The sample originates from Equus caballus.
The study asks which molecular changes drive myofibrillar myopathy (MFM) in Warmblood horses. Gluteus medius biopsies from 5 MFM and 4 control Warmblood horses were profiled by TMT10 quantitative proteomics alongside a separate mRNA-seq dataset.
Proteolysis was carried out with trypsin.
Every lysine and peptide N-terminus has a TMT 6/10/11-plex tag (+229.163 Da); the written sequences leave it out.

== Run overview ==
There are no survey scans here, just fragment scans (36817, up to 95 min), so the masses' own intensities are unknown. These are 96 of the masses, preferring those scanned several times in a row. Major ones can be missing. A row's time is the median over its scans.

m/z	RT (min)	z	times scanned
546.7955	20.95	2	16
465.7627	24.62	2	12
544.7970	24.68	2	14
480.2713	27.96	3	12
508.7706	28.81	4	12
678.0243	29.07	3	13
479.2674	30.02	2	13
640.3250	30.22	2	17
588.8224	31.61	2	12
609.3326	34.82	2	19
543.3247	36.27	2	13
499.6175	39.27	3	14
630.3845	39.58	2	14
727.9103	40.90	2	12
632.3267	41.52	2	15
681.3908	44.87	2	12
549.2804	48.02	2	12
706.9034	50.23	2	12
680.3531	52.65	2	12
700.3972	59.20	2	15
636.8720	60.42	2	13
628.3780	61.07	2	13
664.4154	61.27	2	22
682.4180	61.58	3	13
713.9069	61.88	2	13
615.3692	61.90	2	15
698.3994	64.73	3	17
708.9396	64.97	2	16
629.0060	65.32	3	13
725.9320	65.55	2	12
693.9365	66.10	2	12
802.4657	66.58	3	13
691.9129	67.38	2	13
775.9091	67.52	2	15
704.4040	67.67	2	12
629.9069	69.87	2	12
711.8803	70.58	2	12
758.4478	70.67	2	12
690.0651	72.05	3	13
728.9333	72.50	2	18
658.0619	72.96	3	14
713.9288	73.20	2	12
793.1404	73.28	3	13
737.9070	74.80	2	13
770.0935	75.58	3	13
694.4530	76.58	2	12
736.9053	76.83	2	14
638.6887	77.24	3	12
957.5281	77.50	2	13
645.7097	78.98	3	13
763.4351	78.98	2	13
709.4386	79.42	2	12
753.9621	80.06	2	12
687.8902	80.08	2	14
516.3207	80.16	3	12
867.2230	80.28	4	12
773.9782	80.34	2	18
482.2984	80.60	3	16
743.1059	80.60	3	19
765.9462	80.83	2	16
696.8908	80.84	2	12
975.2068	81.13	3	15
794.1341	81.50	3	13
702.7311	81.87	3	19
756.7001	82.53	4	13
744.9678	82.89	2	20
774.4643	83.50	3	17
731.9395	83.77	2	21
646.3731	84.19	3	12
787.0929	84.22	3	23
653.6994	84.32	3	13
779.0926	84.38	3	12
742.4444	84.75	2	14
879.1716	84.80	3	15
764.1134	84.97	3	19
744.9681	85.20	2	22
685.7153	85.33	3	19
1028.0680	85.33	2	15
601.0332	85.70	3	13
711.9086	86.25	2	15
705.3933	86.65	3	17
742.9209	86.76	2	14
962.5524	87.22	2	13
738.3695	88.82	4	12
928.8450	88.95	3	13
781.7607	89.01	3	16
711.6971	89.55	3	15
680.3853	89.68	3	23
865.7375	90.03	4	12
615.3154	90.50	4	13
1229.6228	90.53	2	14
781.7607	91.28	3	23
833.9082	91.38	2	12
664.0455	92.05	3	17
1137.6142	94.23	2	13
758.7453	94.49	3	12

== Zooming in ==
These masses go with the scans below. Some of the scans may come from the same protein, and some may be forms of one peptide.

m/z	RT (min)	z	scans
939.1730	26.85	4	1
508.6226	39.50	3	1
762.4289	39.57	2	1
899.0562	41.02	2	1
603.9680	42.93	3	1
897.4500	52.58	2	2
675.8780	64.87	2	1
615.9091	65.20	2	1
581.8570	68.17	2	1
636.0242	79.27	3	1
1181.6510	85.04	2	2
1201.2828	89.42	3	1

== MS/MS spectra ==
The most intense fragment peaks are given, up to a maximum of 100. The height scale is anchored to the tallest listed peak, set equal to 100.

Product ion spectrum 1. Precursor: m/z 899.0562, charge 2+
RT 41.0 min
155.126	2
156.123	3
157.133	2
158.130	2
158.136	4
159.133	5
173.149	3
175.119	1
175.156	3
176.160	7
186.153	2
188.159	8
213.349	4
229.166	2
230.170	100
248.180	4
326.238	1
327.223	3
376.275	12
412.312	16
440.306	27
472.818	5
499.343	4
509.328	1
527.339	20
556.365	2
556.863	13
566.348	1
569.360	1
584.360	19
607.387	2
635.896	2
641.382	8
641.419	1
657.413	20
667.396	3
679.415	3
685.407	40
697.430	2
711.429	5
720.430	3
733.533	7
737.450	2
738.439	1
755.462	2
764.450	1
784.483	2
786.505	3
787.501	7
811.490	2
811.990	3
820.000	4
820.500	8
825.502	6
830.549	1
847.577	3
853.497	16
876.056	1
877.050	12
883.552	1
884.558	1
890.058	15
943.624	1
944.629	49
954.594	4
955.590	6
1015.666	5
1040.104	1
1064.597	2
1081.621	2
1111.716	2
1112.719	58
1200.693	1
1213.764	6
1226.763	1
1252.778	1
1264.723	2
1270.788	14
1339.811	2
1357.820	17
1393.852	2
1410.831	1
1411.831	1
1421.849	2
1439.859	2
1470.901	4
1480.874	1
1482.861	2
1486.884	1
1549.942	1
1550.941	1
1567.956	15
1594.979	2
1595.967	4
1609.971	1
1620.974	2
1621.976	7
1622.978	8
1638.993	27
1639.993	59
Call: PLSGTPAPNKK
Posterior probability: 99%
Identified fragments: 230.170 = tag ion; 327.223 = b1; 376.275 = y1; 412.312 = a2; 440.306 = b2; 499.343 = a3; 509.328 = b3-H2O; 527.339 = b3; 556.365 = a4; 556.863 = y6++; 566.348 = b4-H2O; 569.360 = internal PNK; 584.360 = b4; 607.387 = y7++; 635.896 = y8++; 657.413 = a5; 667.396 = b5-H2O; 679.415 = y9++; 685.407 = b5; 711.429 = b10++; 733.533 = y2; 737.450 = internal PAPNK; 764.450 = b6-H2O; 825.502 = a7; 830.549 = y3-NH3; 847.577 = y3; 853.497 = b7; 890.058 = p-H2O++; 944.629 = y4; 1015.666 = y5; 1064.597 = b9; 1112.719 = y6; 1213.764 = y7; 1252.778 = y8-H2O; 1270.788 = y8; 1339.811 = y9-H2O; 1357.820 = y9; 1393.852 = a10; 1421.849 = b10; 1470.901 = y10

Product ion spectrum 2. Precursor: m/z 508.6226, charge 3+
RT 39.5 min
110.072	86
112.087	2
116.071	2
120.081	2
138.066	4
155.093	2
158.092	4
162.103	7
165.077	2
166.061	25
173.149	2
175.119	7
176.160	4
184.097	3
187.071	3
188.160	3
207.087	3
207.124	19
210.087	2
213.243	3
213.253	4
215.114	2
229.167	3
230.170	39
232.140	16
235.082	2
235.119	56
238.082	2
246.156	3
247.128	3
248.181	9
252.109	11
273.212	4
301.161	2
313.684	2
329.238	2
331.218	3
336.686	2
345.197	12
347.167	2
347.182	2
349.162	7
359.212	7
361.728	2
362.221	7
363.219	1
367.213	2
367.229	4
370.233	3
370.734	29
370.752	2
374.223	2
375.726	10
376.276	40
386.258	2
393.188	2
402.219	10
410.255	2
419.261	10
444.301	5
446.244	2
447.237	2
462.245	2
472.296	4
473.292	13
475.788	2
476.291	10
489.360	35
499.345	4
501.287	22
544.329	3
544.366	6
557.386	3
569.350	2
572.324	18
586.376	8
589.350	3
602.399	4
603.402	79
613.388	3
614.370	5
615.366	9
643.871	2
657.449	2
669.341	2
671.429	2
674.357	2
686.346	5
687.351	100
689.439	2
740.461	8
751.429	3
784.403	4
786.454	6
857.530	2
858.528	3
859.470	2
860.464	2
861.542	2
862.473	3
Call: DGVADPHNLK
Posterior probability: 99%
Identified fragments: 110.072 = H immonium; 187.071 = internal AD; 207.124 = internal PH-CO; 230.170 = tag ion; 235.119 = internal PH; 252.109 = internal HN; 345.197 = b1; 349.162 = internal PHN; 362.221 = y4-NH3++; 370.734 = y4++; 374.223 = a2; 376.276 = y1; 402.219 = b2; 419.261 = y5++; 462.245 = internal PHNL; 473.292 = a3; 489.360 = y2; 501.287 = b3; 544.329 = a4; 572.324 = b4; 586.376 = y3-NH3; 603.402 = y3; 669.341 = b5-H2O; 687.351 = b5; 740.461 = y4; 784.403 = b6

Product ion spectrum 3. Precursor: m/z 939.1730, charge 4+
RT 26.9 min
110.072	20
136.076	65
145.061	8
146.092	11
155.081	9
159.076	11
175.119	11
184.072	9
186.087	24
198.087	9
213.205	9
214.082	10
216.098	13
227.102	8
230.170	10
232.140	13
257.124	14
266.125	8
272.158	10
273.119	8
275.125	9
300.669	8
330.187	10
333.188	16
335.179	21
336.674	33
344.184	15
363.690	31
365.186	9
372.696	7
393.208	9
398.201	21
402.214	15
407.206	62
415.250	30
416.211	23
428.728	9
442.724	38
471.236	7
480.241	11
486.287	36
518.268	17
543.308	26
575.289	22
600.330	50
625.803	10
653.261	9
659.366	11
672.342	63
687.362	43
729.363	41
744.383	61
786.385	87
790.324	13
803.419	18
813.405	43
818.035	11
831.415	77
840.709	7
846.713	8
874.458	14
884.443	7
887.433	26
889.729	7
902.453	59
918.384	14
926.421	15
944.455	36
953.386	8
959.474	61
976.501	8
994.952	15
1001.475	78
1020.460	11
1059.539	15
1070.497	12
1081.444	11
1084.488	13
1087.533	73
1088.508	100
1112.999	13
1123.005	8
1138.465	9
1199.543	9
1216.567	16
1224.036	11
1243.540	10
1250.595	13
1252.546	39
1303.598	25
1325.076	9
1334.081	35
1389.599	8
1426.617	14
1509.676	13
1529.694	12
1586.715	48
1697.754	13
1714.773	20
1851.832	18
Call: GQAGGSGSAGQYGSDQQHHQGPESQSGGTGGPGGQTGR
Posterior probability: 99%
Identified fragments: 110.072 = H immonium; 136.076 = Y immonium; 145.061 = internal GS; 155.081 = internal GP; 159.076 = internal SA; 175.119 = y1; 186.087 = internal GQ; 198.087 = internal SQ-H2O; 216.098 = internal SQ; 227.102 = internal PE; 230.170 = tag ion; 232.140 = y2; 257.124 = internal QQ; 266.125 = internal QH; 273.119 = internal QSG; 275.125 = internal HH; 333.188 = y3; 336.674 = y7++; 365.186 = y8++; 415.250 = b2; 486.287 = b3; 518.268 = y5; 543.308 = b4; 575.289 = y6; 600.330 = b5; 659.366 = a6; 672.342 = y7; 687.362 = b6; 729.363 = y8; 744.383 = b7; 786.385 = y9; 803.419 = a8; 813.405 = b8-H2O; 831.415 = b8; 846.713 = b24+++; 874.458 = a9; 884.443 = b9-H2O; 887.433 = y10; 889.729 = y27+++; 902.453 = b9; 926.421 = y20++; 944.455 = y11; 959.474 = b10; 994.952 = y21++; 1001.475 = y12; 1020.460 = b19++; 1059.539 = a11; 1070.497 = b11-NH3; 1084.488 = b20++; 1087.533 = b11; 1088.508 = y13; 1112.999 = b21++; 1123.005 = y23++; 1199.543 = y14-NH3; 1216.567 = y14; 1224.036 = y25++; 1243.540 = y26-H2O++; 1250.595 = b12; 1252.546 = y26++; 1303.598 = y15; 1325.076 = b25-NH3++; 1334.081 = y27++; 1389.599 = y28-NH3++; 1426.617 = y29++; 1509.676 = b15; 1529.694 = y17; 1586.715 = y18; 1697.754 = y19-NH3; 1714.773 = y19; 1851.832 = y20

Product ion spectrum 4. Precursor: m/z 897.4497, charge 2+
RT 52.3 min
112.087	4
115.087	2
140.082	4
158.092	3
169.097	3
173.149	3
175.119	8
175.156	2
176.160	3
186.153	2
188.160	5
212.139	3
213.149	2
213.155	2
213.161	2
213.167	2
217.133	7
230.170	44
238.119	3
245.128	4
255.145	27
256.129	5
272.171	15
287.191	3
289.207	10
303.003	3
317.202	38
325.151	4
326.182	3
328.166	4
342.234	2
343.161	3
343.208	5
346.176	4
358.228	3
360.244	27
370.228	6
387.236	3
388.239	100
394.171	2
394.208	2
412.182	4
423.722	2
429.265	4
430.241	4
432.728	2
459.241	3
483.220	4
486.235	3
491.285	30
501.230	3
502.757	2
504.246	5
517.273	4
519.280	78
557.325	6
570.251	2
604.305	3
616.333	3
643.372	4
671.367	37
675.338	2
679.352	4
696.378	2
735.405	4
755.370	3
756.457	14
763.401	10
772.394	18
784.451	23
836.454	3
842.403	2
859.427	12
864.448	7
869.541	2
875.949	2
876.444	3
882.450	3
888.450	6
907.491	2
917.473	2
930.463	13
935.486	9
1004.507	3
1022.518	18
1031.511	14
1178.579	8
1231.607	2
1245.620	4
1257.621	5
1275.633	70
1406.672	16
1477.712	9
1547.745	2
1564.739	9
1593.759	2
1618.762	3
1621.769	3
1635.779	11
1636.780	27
Call: SAMPFTASPASSSAPR
Posterior probability: 99%
Identified fragments: 112.087 = R-NH3 immonium; 158.092 = y1-NH3; 169.097 = internal PA; 175.119 = y1; 217.133 = internal PF-CO; 230.170 = tag ion; 238.119 = internal ASP-H2O; 245.128 = internal PF; 255.145 = y2-NH3; 256.129 = internal ASP; 272.171 = y2; 289.207 = a1; 317.202 = b1; 326.182 = y3-NH3; 328.166 = internal PFT-H2O; 343.161 = internal SPAS; 343.208 = y3; 346.176 = internal PFT; 360.244 = a2; 370.228 = b2-H2O; 388.239 = b2; 430.241 = y4; 491.285 = a3; 501.230 = internal PASSSA; 504.246 = internal PFTAS; 517.273 = y5; 519.280 = b3; 604.305 = y6; 616.333 = b4; 675.338 = y7; 735.405 = a5; 755.370 = y8-NH3; 763.401 = b5; 772.394 = y8; 836.454 = a6; 842.403 = y9-NH3; 859.427 = y9; 864.448 = b6; 888.450 = p-H2O++; 907.491 = a7; 917.473 = b7-H2O; 930.463 = y10; 935.486 = b7; 1004.507 = b8-H2O; 1022.518 = b8; 1031.511 = y11; 1178.579 = y12; 1257.621 = y13-H2O; 1275.633 = y13; 1406.672 = y14; 1477.712 = y15

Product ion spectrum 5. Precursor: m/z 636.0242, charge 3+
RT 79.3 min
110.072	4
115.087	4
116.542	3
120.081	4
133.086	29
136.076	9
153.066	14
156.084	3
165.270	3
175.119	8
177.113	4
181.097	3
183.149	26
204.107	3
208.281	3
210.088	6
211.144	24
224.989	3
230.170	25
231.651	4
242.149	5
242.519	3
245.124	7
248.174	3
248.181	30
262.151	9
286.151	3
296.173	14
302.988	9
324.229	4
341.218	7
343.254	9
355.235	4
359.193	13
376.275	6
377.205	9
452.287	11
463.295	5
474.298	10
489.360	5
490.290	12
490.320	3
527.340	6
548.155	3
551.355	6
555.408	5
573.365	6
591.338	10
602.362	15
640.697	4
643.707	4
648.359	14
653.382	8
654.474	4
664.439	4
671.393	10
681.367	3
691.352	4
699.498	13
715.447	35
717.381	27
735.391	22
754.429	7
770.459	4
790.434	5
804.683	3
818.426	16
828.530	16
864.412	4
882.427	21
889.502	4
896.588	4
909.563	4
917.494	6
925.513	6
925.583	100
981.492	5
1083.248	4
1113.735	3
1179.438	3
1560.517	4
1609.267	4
Call: M(ox)ITGSM(ox)VPLLQVISR
Posterior probability: 99%
Identified fragments: 175.119 = y1; 183.149 = internal PL-CO; 211.144 = internal PL; 230.170 = tag ion; 242.149 = internal LQ; 245.124 = y2-NH3; 262.151 = y2; 324.229 = internal PLL; 341.218 = internal LQV; 355.235 = internal LLQ; 359.193 = internal ITGS; 377.205 = b1; 452.287 = internal PLLQ; 463.295 = y8++; 474.298 = y4; 490.290 = b2; 527.340 = b3-CH4SO; 551.355 = internal PLLQV; 591.338 = b3; 602.362 = y5; 648.359 = b4; 664.439 = internal PLLQVI; 671.393 = b5-CH4SO; 715.447 = y6; 717.381 = b5-H2O; 735.391 = b5; 818.426 = b6-CH4SO; 828.530 = y7; 864.412 = b6-H2O; 882.427 = b6; 917.494 = b7-CH4SO; 925.583 = y8; 981.492 = b7

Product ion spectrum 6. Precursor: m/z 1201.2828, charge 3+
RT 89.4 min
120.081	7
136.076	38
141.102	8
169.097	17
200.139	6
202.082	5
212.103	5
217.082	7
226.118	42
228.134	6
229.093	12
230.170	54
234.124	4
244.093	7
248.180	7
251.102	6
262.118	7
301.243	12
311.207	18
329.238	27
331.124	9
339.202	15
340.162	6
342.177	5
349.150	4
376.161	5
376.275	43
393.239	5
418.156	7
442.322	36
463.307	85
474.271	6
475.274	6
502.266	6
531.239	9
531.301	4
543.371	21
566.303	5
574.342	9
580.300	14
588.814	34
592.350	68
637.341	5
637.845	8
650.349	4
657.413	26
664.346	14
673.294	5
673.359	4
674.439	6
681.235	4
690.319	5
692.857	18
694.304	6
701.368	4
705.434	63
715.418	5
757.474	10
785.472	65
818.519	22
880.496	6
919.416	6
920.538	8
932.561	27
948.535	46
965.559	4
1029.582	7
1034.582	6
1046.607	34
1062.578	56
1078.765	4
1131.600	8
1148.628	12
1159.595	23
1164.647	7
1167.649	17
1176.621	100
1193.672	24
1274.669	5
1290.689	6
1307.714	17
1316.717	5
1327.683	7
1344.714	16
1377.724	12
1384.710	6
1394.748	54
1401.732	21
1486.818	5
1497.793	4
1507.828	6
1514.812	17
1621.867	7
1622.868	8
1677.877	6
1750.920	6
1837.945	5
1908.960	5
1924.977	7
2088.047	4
Call: VITNQYNNPAGLYSSENISNFNNLLESK
Posterior probability: 99%
Identified fragments: 120.081 = F immonium; 136.076 = Y immonium; 141.102 = internal PA-CO; 169.097 = internal PA; 200.139 = internal NI-CO; 202.082 = internal SN; 212.103 = internal NP; 217.082 = internal SE; 226.118 = internal PAG; 228.134 = internal NI; 229.093 = internal NN; 230.170 = tag ion; 234.124 = internal NF-CO; 244.093 = internal EN; 251.102 = internal YS; 262.118 = internal NF; 301.243 = a1; 329.238 = b1; 331.124 = internal SEN; 339.202 = internal PAGL; 340.162 = internal NPAG; 342.177 = internal NNL; 349.150 = internal SNF; 376.161 = internal NFN; 376.275 = y1; 418.156 = internal SSEN; 442.322 = b2; 463.307 = y2; 502.266 = internal PAGLY; 543.371 = b3; 574.342 = y3-H2O; 592.350 = y3; 657.413 = b4; 705.434 = y4; 757.474 = a5; 785.472 = b5; 818.519 = y5; 920.538 = a6; 932.561 = y6; 948.535 = b6; 1029.582 = y7-NH3; 1034.582 = a7; 1046.607 = y7; 1062.578 = b7; 1148.628 = a8; 1159.595 = b8-NH3; 1176.621 = b8; 1193.672 = y8; 1290.689 = y9-NH3; 1307.714 = y9; 1316.717 = a10; 1344.714 = b10; 1377.724 = y10-NH3; 1384.710 = b11-NH3; 1394.748 = y10; 1401.732 = b11; 1486.818 = a12; 1497.793 = b12-NH3; 1507.828 = y11; 1514.812 = b12; 1621.867 = y12; 1622.868 = y12 13C; 1677.877 = b13; 1750.920 = y13; 1837.945 = y14; 1924.977 = y15; 2088.047 = y16

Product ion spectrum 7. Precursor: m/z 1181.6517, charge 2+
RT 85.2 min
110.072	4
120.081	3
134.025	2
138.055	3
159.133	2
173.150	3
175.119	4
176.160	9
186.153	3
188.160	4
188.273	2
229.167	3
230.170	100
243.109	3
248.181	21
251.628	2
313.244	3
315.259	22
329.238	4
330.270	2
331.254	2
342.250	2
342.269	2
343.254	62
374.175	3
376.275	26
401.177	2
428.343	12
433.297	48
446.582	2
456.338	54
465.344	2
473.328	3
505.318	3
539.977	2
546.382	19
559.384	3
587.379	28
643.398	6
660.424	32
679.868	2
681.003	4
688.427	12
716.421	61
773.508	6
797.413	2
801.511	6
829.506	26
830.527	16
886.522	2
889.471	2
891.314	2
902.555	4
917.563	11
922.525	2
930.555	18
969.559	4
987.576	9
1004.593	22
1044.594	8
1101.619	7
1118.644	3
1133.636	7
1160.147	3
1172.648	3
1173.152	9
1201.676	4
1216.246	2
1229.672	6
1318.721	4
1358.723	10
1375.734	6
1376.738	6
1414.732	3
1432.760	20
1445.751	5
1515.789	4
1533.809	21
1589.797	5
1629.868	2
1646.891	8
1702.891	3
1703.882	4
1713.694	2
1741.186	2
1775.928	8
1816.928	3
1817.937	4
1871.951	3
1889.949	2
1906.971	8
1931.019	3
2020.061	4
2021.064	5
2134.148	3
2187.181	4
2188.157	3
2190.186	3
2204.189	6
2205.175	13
Call: LIMELTGGGQESSGLNLGK
Posterior probability: 99%
Identified fragments: 230.170 = tag ion; 243.109 = internal GGQ; 315.259 = a1; 343.254 = b1; 374.175 = internal IME; 376.275 = y1; 428.343 = a2; 433.297 = y2; 456.338 = b2; 546.382 = y3; 559.384 = a3; 587.379 = b3; 643.398 = y4-NH3; 660.424 = y4; 688.427 = a4; 716.421 = b4; 773.508 = y5; 801.511 = a5; 829.506 = b5; 830.527 = y6; 902.555 = a6; 917.563 = y7; 930.555 = b6; 969.559 = b7-H2O; 987.576 = b7; 1004.593 = y8; 1044.594 = b8; 1101.619 = b9; 1133.636 = y9; 1172.648 = p-H2O++; 1173.152 = p-NH3++; 1201.676 = a10; 1229.672 = b10; 1318.721 = y11; 1358.723 = b11; 1375.734 = y12; 1376.738 = y12 13C; 1432.760 = y13; 1445.751 = b12; 1533.809 = y14; 1589.797 = b14; 1629.868 = y15-NH3; 1646.891 = y15; 1702.891 = b15; 1703.882 = b15 13C; 1775.928 = y16; 1816.928 = b16; 1817.937 = b16 13C; 1889.949 = y17-NH3; 1906.971 = y17; 2020.061 = y18; 2021.064 = y18 13C

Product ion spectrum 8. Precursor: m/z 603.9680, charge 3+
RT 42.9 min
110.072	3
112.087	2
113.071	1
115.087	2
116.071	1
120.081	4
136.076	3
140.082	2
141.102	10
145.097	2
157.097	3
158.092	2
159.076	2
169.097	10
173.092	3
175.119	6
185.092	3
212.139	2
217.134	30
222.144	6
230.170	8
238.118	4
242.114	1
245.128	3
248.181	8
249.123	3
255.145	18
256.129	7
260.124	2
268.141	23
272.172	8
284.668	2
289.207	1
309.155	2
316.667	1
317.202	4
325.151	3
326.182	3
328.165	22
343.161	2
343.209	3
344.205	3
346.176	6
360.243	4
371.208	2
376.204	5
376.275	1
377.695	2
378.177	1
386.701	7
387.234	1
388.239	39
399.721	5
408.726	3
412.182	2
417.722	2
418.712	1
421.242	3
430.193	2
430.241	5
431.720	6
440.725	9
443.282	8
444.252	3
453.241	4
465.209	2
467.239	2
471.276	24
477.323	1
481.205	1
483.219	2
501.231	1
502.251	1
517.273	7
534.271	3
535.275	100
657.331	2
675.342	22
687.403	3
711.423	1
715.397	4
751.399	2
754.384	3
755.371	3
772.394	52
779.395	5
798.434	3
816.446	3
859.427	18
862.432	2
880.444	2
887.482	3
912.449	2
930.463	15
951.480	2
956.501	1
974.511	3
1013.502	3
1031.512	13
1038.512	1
Relative to scan 4, this peptide measures about 16.00 Da heavier. Recurring here: that scan's y3, y4, y5, y7, y8, y9, y10 and y11. Shifted by that mass: scan 4's b3 to 535.275, b5 to 779.395, b6 to 880.444, b7 to 951.480, b8 to 1038.512.
Call: SAM(ox)PFTASPASSSAPR
Posterior probability: 99%
Identified fragments: 112.087 = R-NH3 immonium; 120.081 = F immonium; 141.102 = internal PA-CO; 145.097 = internal TA-CO; 157.097 = internal SP-CO; 158.092 = y1-NH3; 159.076 = internal AS; 169.097 = internal PA; 173.092 = internal TA; 175.119 = y1; 185.092 = internal SP; 217.134 = internal PF-CO; 230.170 = tag ion; 238.118 = internal ASP-H2O; 242.114 = internal TAS-H2O; 245.128 = internal PF; 249.123 = internal FT; 255.145 = y2-NH3; 256.129 = internal ASP; 260.124 = internal TAS; 272.172 = y2; 289.207 = a1; 317.202 = b1; 326.182 = y3-NH3; 328.165 = internal PFT-H2O; 343.161 = internal SPAS; 343.209 = y3; 346.176 = internal PFT; 360.243 = a2; 377.695 = y8-H2O++; 386.701 = y8++; 388.239 = b2; 430.193 = internal PASSS; 430.241 = y4; 471.276 = b3-CH4SO; 501.231 = internal PASSSA; 517.273 = y5; 535.275 = b3; 657.331 = y7-H2O; 675.342 = y7; 715.397 = b5-CH4SO; 751.399 = a5; 754.384 = y8-H2O; 755.371 = y8-NH3; 772.394 = y8; 779.395 = b5; 816.446 = b6-CH4SO; 859.427 = y9; 862.432 = b6-H2O; 880.444 = b6; 887.482 = b7-CH4SO; 912.449 = y10-H2O; 930.463 = y10; 951.480 = b7; 974.511 = b8-CH4SO; 1013.502 = y11-H2O; 1031.512 = y11; 1038.512 = b8

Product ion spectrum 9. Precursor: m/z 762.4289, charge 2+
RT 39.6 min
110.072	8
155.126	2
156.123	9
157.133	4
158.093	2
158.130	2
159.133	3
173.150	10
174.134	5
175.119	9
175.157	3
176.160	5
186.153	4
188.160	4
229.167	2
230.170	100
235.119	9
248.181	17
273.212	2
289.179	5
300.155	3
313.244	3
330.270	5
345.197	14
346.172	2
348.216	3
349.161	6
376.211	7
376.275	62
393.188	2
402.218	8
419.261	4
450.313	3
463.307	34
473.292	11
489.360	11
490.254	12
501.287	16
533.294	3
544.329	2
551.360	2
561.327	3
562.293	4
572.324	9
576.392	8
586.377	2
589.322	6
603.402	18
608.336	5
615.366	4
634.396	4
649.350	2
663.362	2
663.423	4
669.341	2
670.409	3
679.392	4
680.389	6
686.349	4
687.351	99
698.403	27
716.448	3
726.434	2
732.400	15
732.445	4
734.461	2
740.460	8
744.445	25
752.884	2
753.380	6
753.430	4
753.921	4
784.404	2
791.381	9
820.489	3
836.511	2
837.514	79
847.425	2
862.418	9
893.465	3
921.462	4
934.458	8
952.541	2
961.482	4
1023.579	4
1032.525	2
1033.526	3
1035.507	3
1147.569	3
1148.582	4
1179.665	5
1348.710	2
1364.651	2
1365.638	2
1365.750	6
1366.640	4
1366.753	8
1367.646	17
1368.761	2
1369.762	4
The same neutral mass as scan 2, in a different charge state and at about the same time. Shared peaks include scan 2's b4, b5, b6, y1, y2, y3, y4 and y5++.
Call: DGVADPHNLK
Posterior probability: 99%
Identified fragments: 110.072 = H immonium; 230.170 = tag ion; 235.119 = internal PH; 345.197 = b1; 349.161 = internal PHN; 376.275 = y1; 402.218 = b2; 419.261 = y5++; 473.292 = a3; 489.360 = y2; 501.287 = b3; 544.329 = a4; 572.324 = b4; 586.377 = y3-NH3; 603.402 = y3; 669.341 = b5-H2O; 687.351 = b5; 740.460 = y4; 753.430 = p-H2O++; 753.921 = p-NH3++; 784.404 = b6; 820.489 = y5-NH3; 837.514 = y5; 893.465 = a7; 921.462 = b7; 952.541 = y6; 1023.579 = y7; 1035.507 = b8; 1148.582 = b9; 1179.665 = y9

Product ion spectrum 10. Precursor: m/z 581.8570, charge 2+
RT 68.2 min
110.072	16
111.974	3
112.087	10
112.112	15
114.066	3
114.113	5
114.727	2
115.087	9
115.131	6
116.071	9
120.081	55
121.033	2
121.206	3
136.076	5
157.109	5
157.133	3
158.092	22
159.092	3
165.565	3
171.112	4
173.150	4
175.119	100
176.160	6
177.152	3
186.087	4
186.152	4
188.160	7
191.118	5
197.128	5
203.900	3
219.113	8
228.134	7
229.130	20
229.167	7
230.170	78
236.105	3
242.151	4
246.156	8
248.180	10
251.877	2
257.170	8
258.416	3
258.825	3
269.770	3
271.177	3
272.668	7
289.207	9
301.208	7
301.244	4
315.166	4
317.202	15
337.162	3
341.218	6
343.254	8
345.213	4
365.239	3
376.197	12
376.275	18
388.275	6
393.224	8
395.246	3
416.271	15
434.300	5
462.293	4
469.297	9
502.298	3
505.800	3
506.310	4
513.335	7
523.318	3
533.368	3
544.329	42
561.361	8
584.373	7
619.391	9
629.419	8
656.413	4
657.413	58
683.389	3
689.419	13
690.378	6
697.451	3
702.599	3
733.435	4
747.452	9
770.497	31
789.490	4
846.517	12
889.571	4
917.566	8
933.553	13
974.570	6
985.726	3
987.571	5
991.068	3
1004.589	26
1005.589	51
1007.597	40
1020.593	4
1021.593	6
Call: SVQLLFAR
Posterior probability: 99%
Identified fragments: 112.087 = R-NH3 immonium; 120.081 = F immonium; 157.109 = y1-H2O; 158.092 = y1-NH3; 175.119 = y1; 191.118 = internal FA-CO; 219.113 = internal FA; 228.134 = internal VQ; 229.130 = y2-NH3; 230.170 = tag ion; 242.151 = internal QL; 246.156 = y2; 289.207 = a1; 317.202 = b1; 341.218 = internal VQL; 376.197 = y3-NH3; 388.275 = a2; 393.224 = y3; 416.271 = b2; 502.298 = internal QLLF; 506.310 = y4; 544.329 = b3; 619.391 = y5; 629.419 = a4; 657.413 = b4; 747.452 = y6; 770.497 = b5; 846.517 = y7; 889.571 = a6; 917.566 = b6

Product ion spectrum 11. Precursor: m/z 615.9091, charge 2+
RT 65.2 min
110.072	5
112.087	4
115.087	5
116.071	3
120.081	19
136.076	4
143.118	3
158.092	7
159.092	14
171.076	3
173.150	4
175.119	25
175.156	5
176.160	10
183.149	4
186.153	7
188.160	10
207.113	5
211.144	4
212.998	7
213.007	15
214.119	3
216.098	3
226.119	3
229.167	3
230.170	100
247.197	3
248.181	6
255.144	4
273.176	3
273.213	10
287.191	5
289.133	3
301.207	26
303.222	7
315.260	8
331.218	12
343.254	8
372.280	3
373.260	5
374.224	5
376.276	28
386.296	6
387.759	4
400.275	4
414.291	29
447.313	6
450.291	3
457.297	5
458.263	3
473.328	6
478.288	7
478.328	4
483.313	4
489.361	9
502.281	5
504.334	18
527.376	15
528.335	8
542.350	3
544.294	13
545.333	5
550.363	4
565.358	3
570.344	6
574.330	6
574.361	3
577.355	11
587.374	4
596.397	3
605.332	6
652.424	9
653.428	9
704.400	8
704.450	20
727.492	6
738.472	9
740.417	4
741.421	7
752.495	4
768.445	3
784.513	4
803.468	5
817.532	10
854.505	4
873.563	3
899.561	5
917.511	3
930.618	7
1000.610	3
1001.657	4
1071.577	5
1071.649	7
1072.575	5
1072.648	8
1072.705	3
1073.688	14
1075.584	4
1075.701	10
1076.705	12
Call: ALLISGAK
Posterior probability: 85%
Alternatives: ALLSLQK [10%]
Different peptides fit this precursor.
Identified fragments, taking the likeliest candidate: 216.098 = internal SGA; 230.170 = tag ion; 273.213 = a1; 301.207 = b1; 376.276 = y1; 386.296 = a2; 414.291 = b2; 447.313 = y2; 457.297 = y7-NH3++; 504.334 = y3; 527.376 = b3; 704.450 = y5; 727.492 = b5; 784.513 = b6; 817.532 = y6; 930.618 = y7

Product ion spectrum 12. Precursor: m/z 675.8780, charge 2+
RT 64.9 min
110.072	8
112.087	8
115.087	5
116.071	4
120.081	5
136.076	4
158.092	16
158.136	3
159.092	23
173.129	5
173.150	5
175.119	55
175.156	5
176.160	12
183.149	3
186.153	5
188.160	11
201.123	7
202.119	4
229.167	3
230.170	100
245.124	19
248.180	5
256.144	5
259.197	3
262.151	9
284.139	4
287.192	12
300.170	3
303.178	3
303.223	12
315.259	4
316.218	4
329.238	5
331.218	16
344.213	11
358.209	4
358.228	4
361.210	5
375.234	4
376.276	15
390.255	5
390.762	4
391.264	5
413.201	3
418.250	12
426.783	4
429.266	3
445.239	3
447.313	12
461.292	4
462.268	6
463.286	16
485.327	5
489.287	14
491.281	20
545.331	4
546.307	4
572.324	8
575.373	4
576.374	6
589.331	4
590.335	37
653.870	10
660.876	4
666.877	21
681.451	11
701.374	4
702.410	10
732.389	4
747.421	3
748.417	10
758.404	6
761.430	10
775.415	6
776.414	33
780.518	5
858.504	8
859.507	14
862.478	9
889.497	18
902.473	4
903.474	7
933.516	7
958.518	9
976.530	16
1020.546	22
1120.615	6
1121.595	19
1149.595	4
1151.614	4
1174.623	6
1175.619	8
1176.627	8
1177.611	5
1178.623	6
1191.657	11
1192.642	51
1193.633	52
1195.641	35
Call: TSATWLSLSR
Posterior probability: 99%
Identified fragments: 112.087 = R-NH3 immonium; 158.092 = y1-NH3; 159.092 = W immonium; 175.119 = y1; 230.170 = tag ion; 245.124 = y2-NH3; 262.151 = y2; 303.223 = a1; 331.218 = b1; 358.209 = y3-NH3; 375.234 = y3; 390.255 = a2; 418.250 = b2; 445.239 = y4-NH3; 461.292 = a3; 462.268 = y4; 489.287 = b3; 572.324 = b4-H2O; 590.335 = b4; 666.877 = p-H2O++; 748.417 = a5; 758.404 = b5-H2O; 761.430 = y6; 776.414 = b5; 862.478 = y7; 889.497 = b6; 933.516 = y8; 958.518 = b7-H2O; 976.530 = b7; 1020.546 = y9

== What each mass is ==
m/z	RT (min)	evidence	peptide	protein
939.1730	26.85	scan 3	GQAGGSGSAGQYGSDQQHHQGPESQSGGTGGPGGQTGR	a variant or close relative of MYOZ1
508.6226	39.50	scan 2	DGVADPHNLK	FAHD2A
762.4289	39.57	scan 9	DGVADPHNLK	FAHD2A
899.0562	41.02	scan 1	PLSGTPAPNKK	MYOZ1
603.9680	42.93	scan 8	SAM(ox)PFTASPASSSAPR	PDLIM1
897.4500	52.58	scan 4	SAMPFTASPASSSAPR	PDLIM1
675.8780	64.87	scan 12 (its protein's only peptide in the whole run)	TSATWLSLSR	ATP1A1 (rests on one peptide)
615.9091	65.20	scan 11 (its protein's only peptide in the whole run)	ALLISGAK	ADAM15 (rests on one peptide)
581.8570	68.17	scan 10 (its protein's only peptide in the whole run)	SVQLLFAR	VPS13C (rests on one peptide)
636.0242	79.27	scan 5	M(ox)ITGSM(ox)VPLLQVISR	UBE3C
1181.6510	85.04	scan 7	LIMELTGGGQESSGLNLGK	MYOZ1
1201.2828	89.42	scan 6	VITNQYNNPAGLYSSENISNFNNLLESK	PDLIM1

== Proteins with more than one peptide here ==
- Scans 1, 3 and 7: 3 peptides of Myozenin 1 (MYOZ1, F6YGN8) or of its close relatives.
- Scans 4, 6 and 8: 2 peptides of PDZ and LIM domain 1 (PDLIM1, A0A9L0S3Z5). These scans cover residues 97-140 of its 303 residues.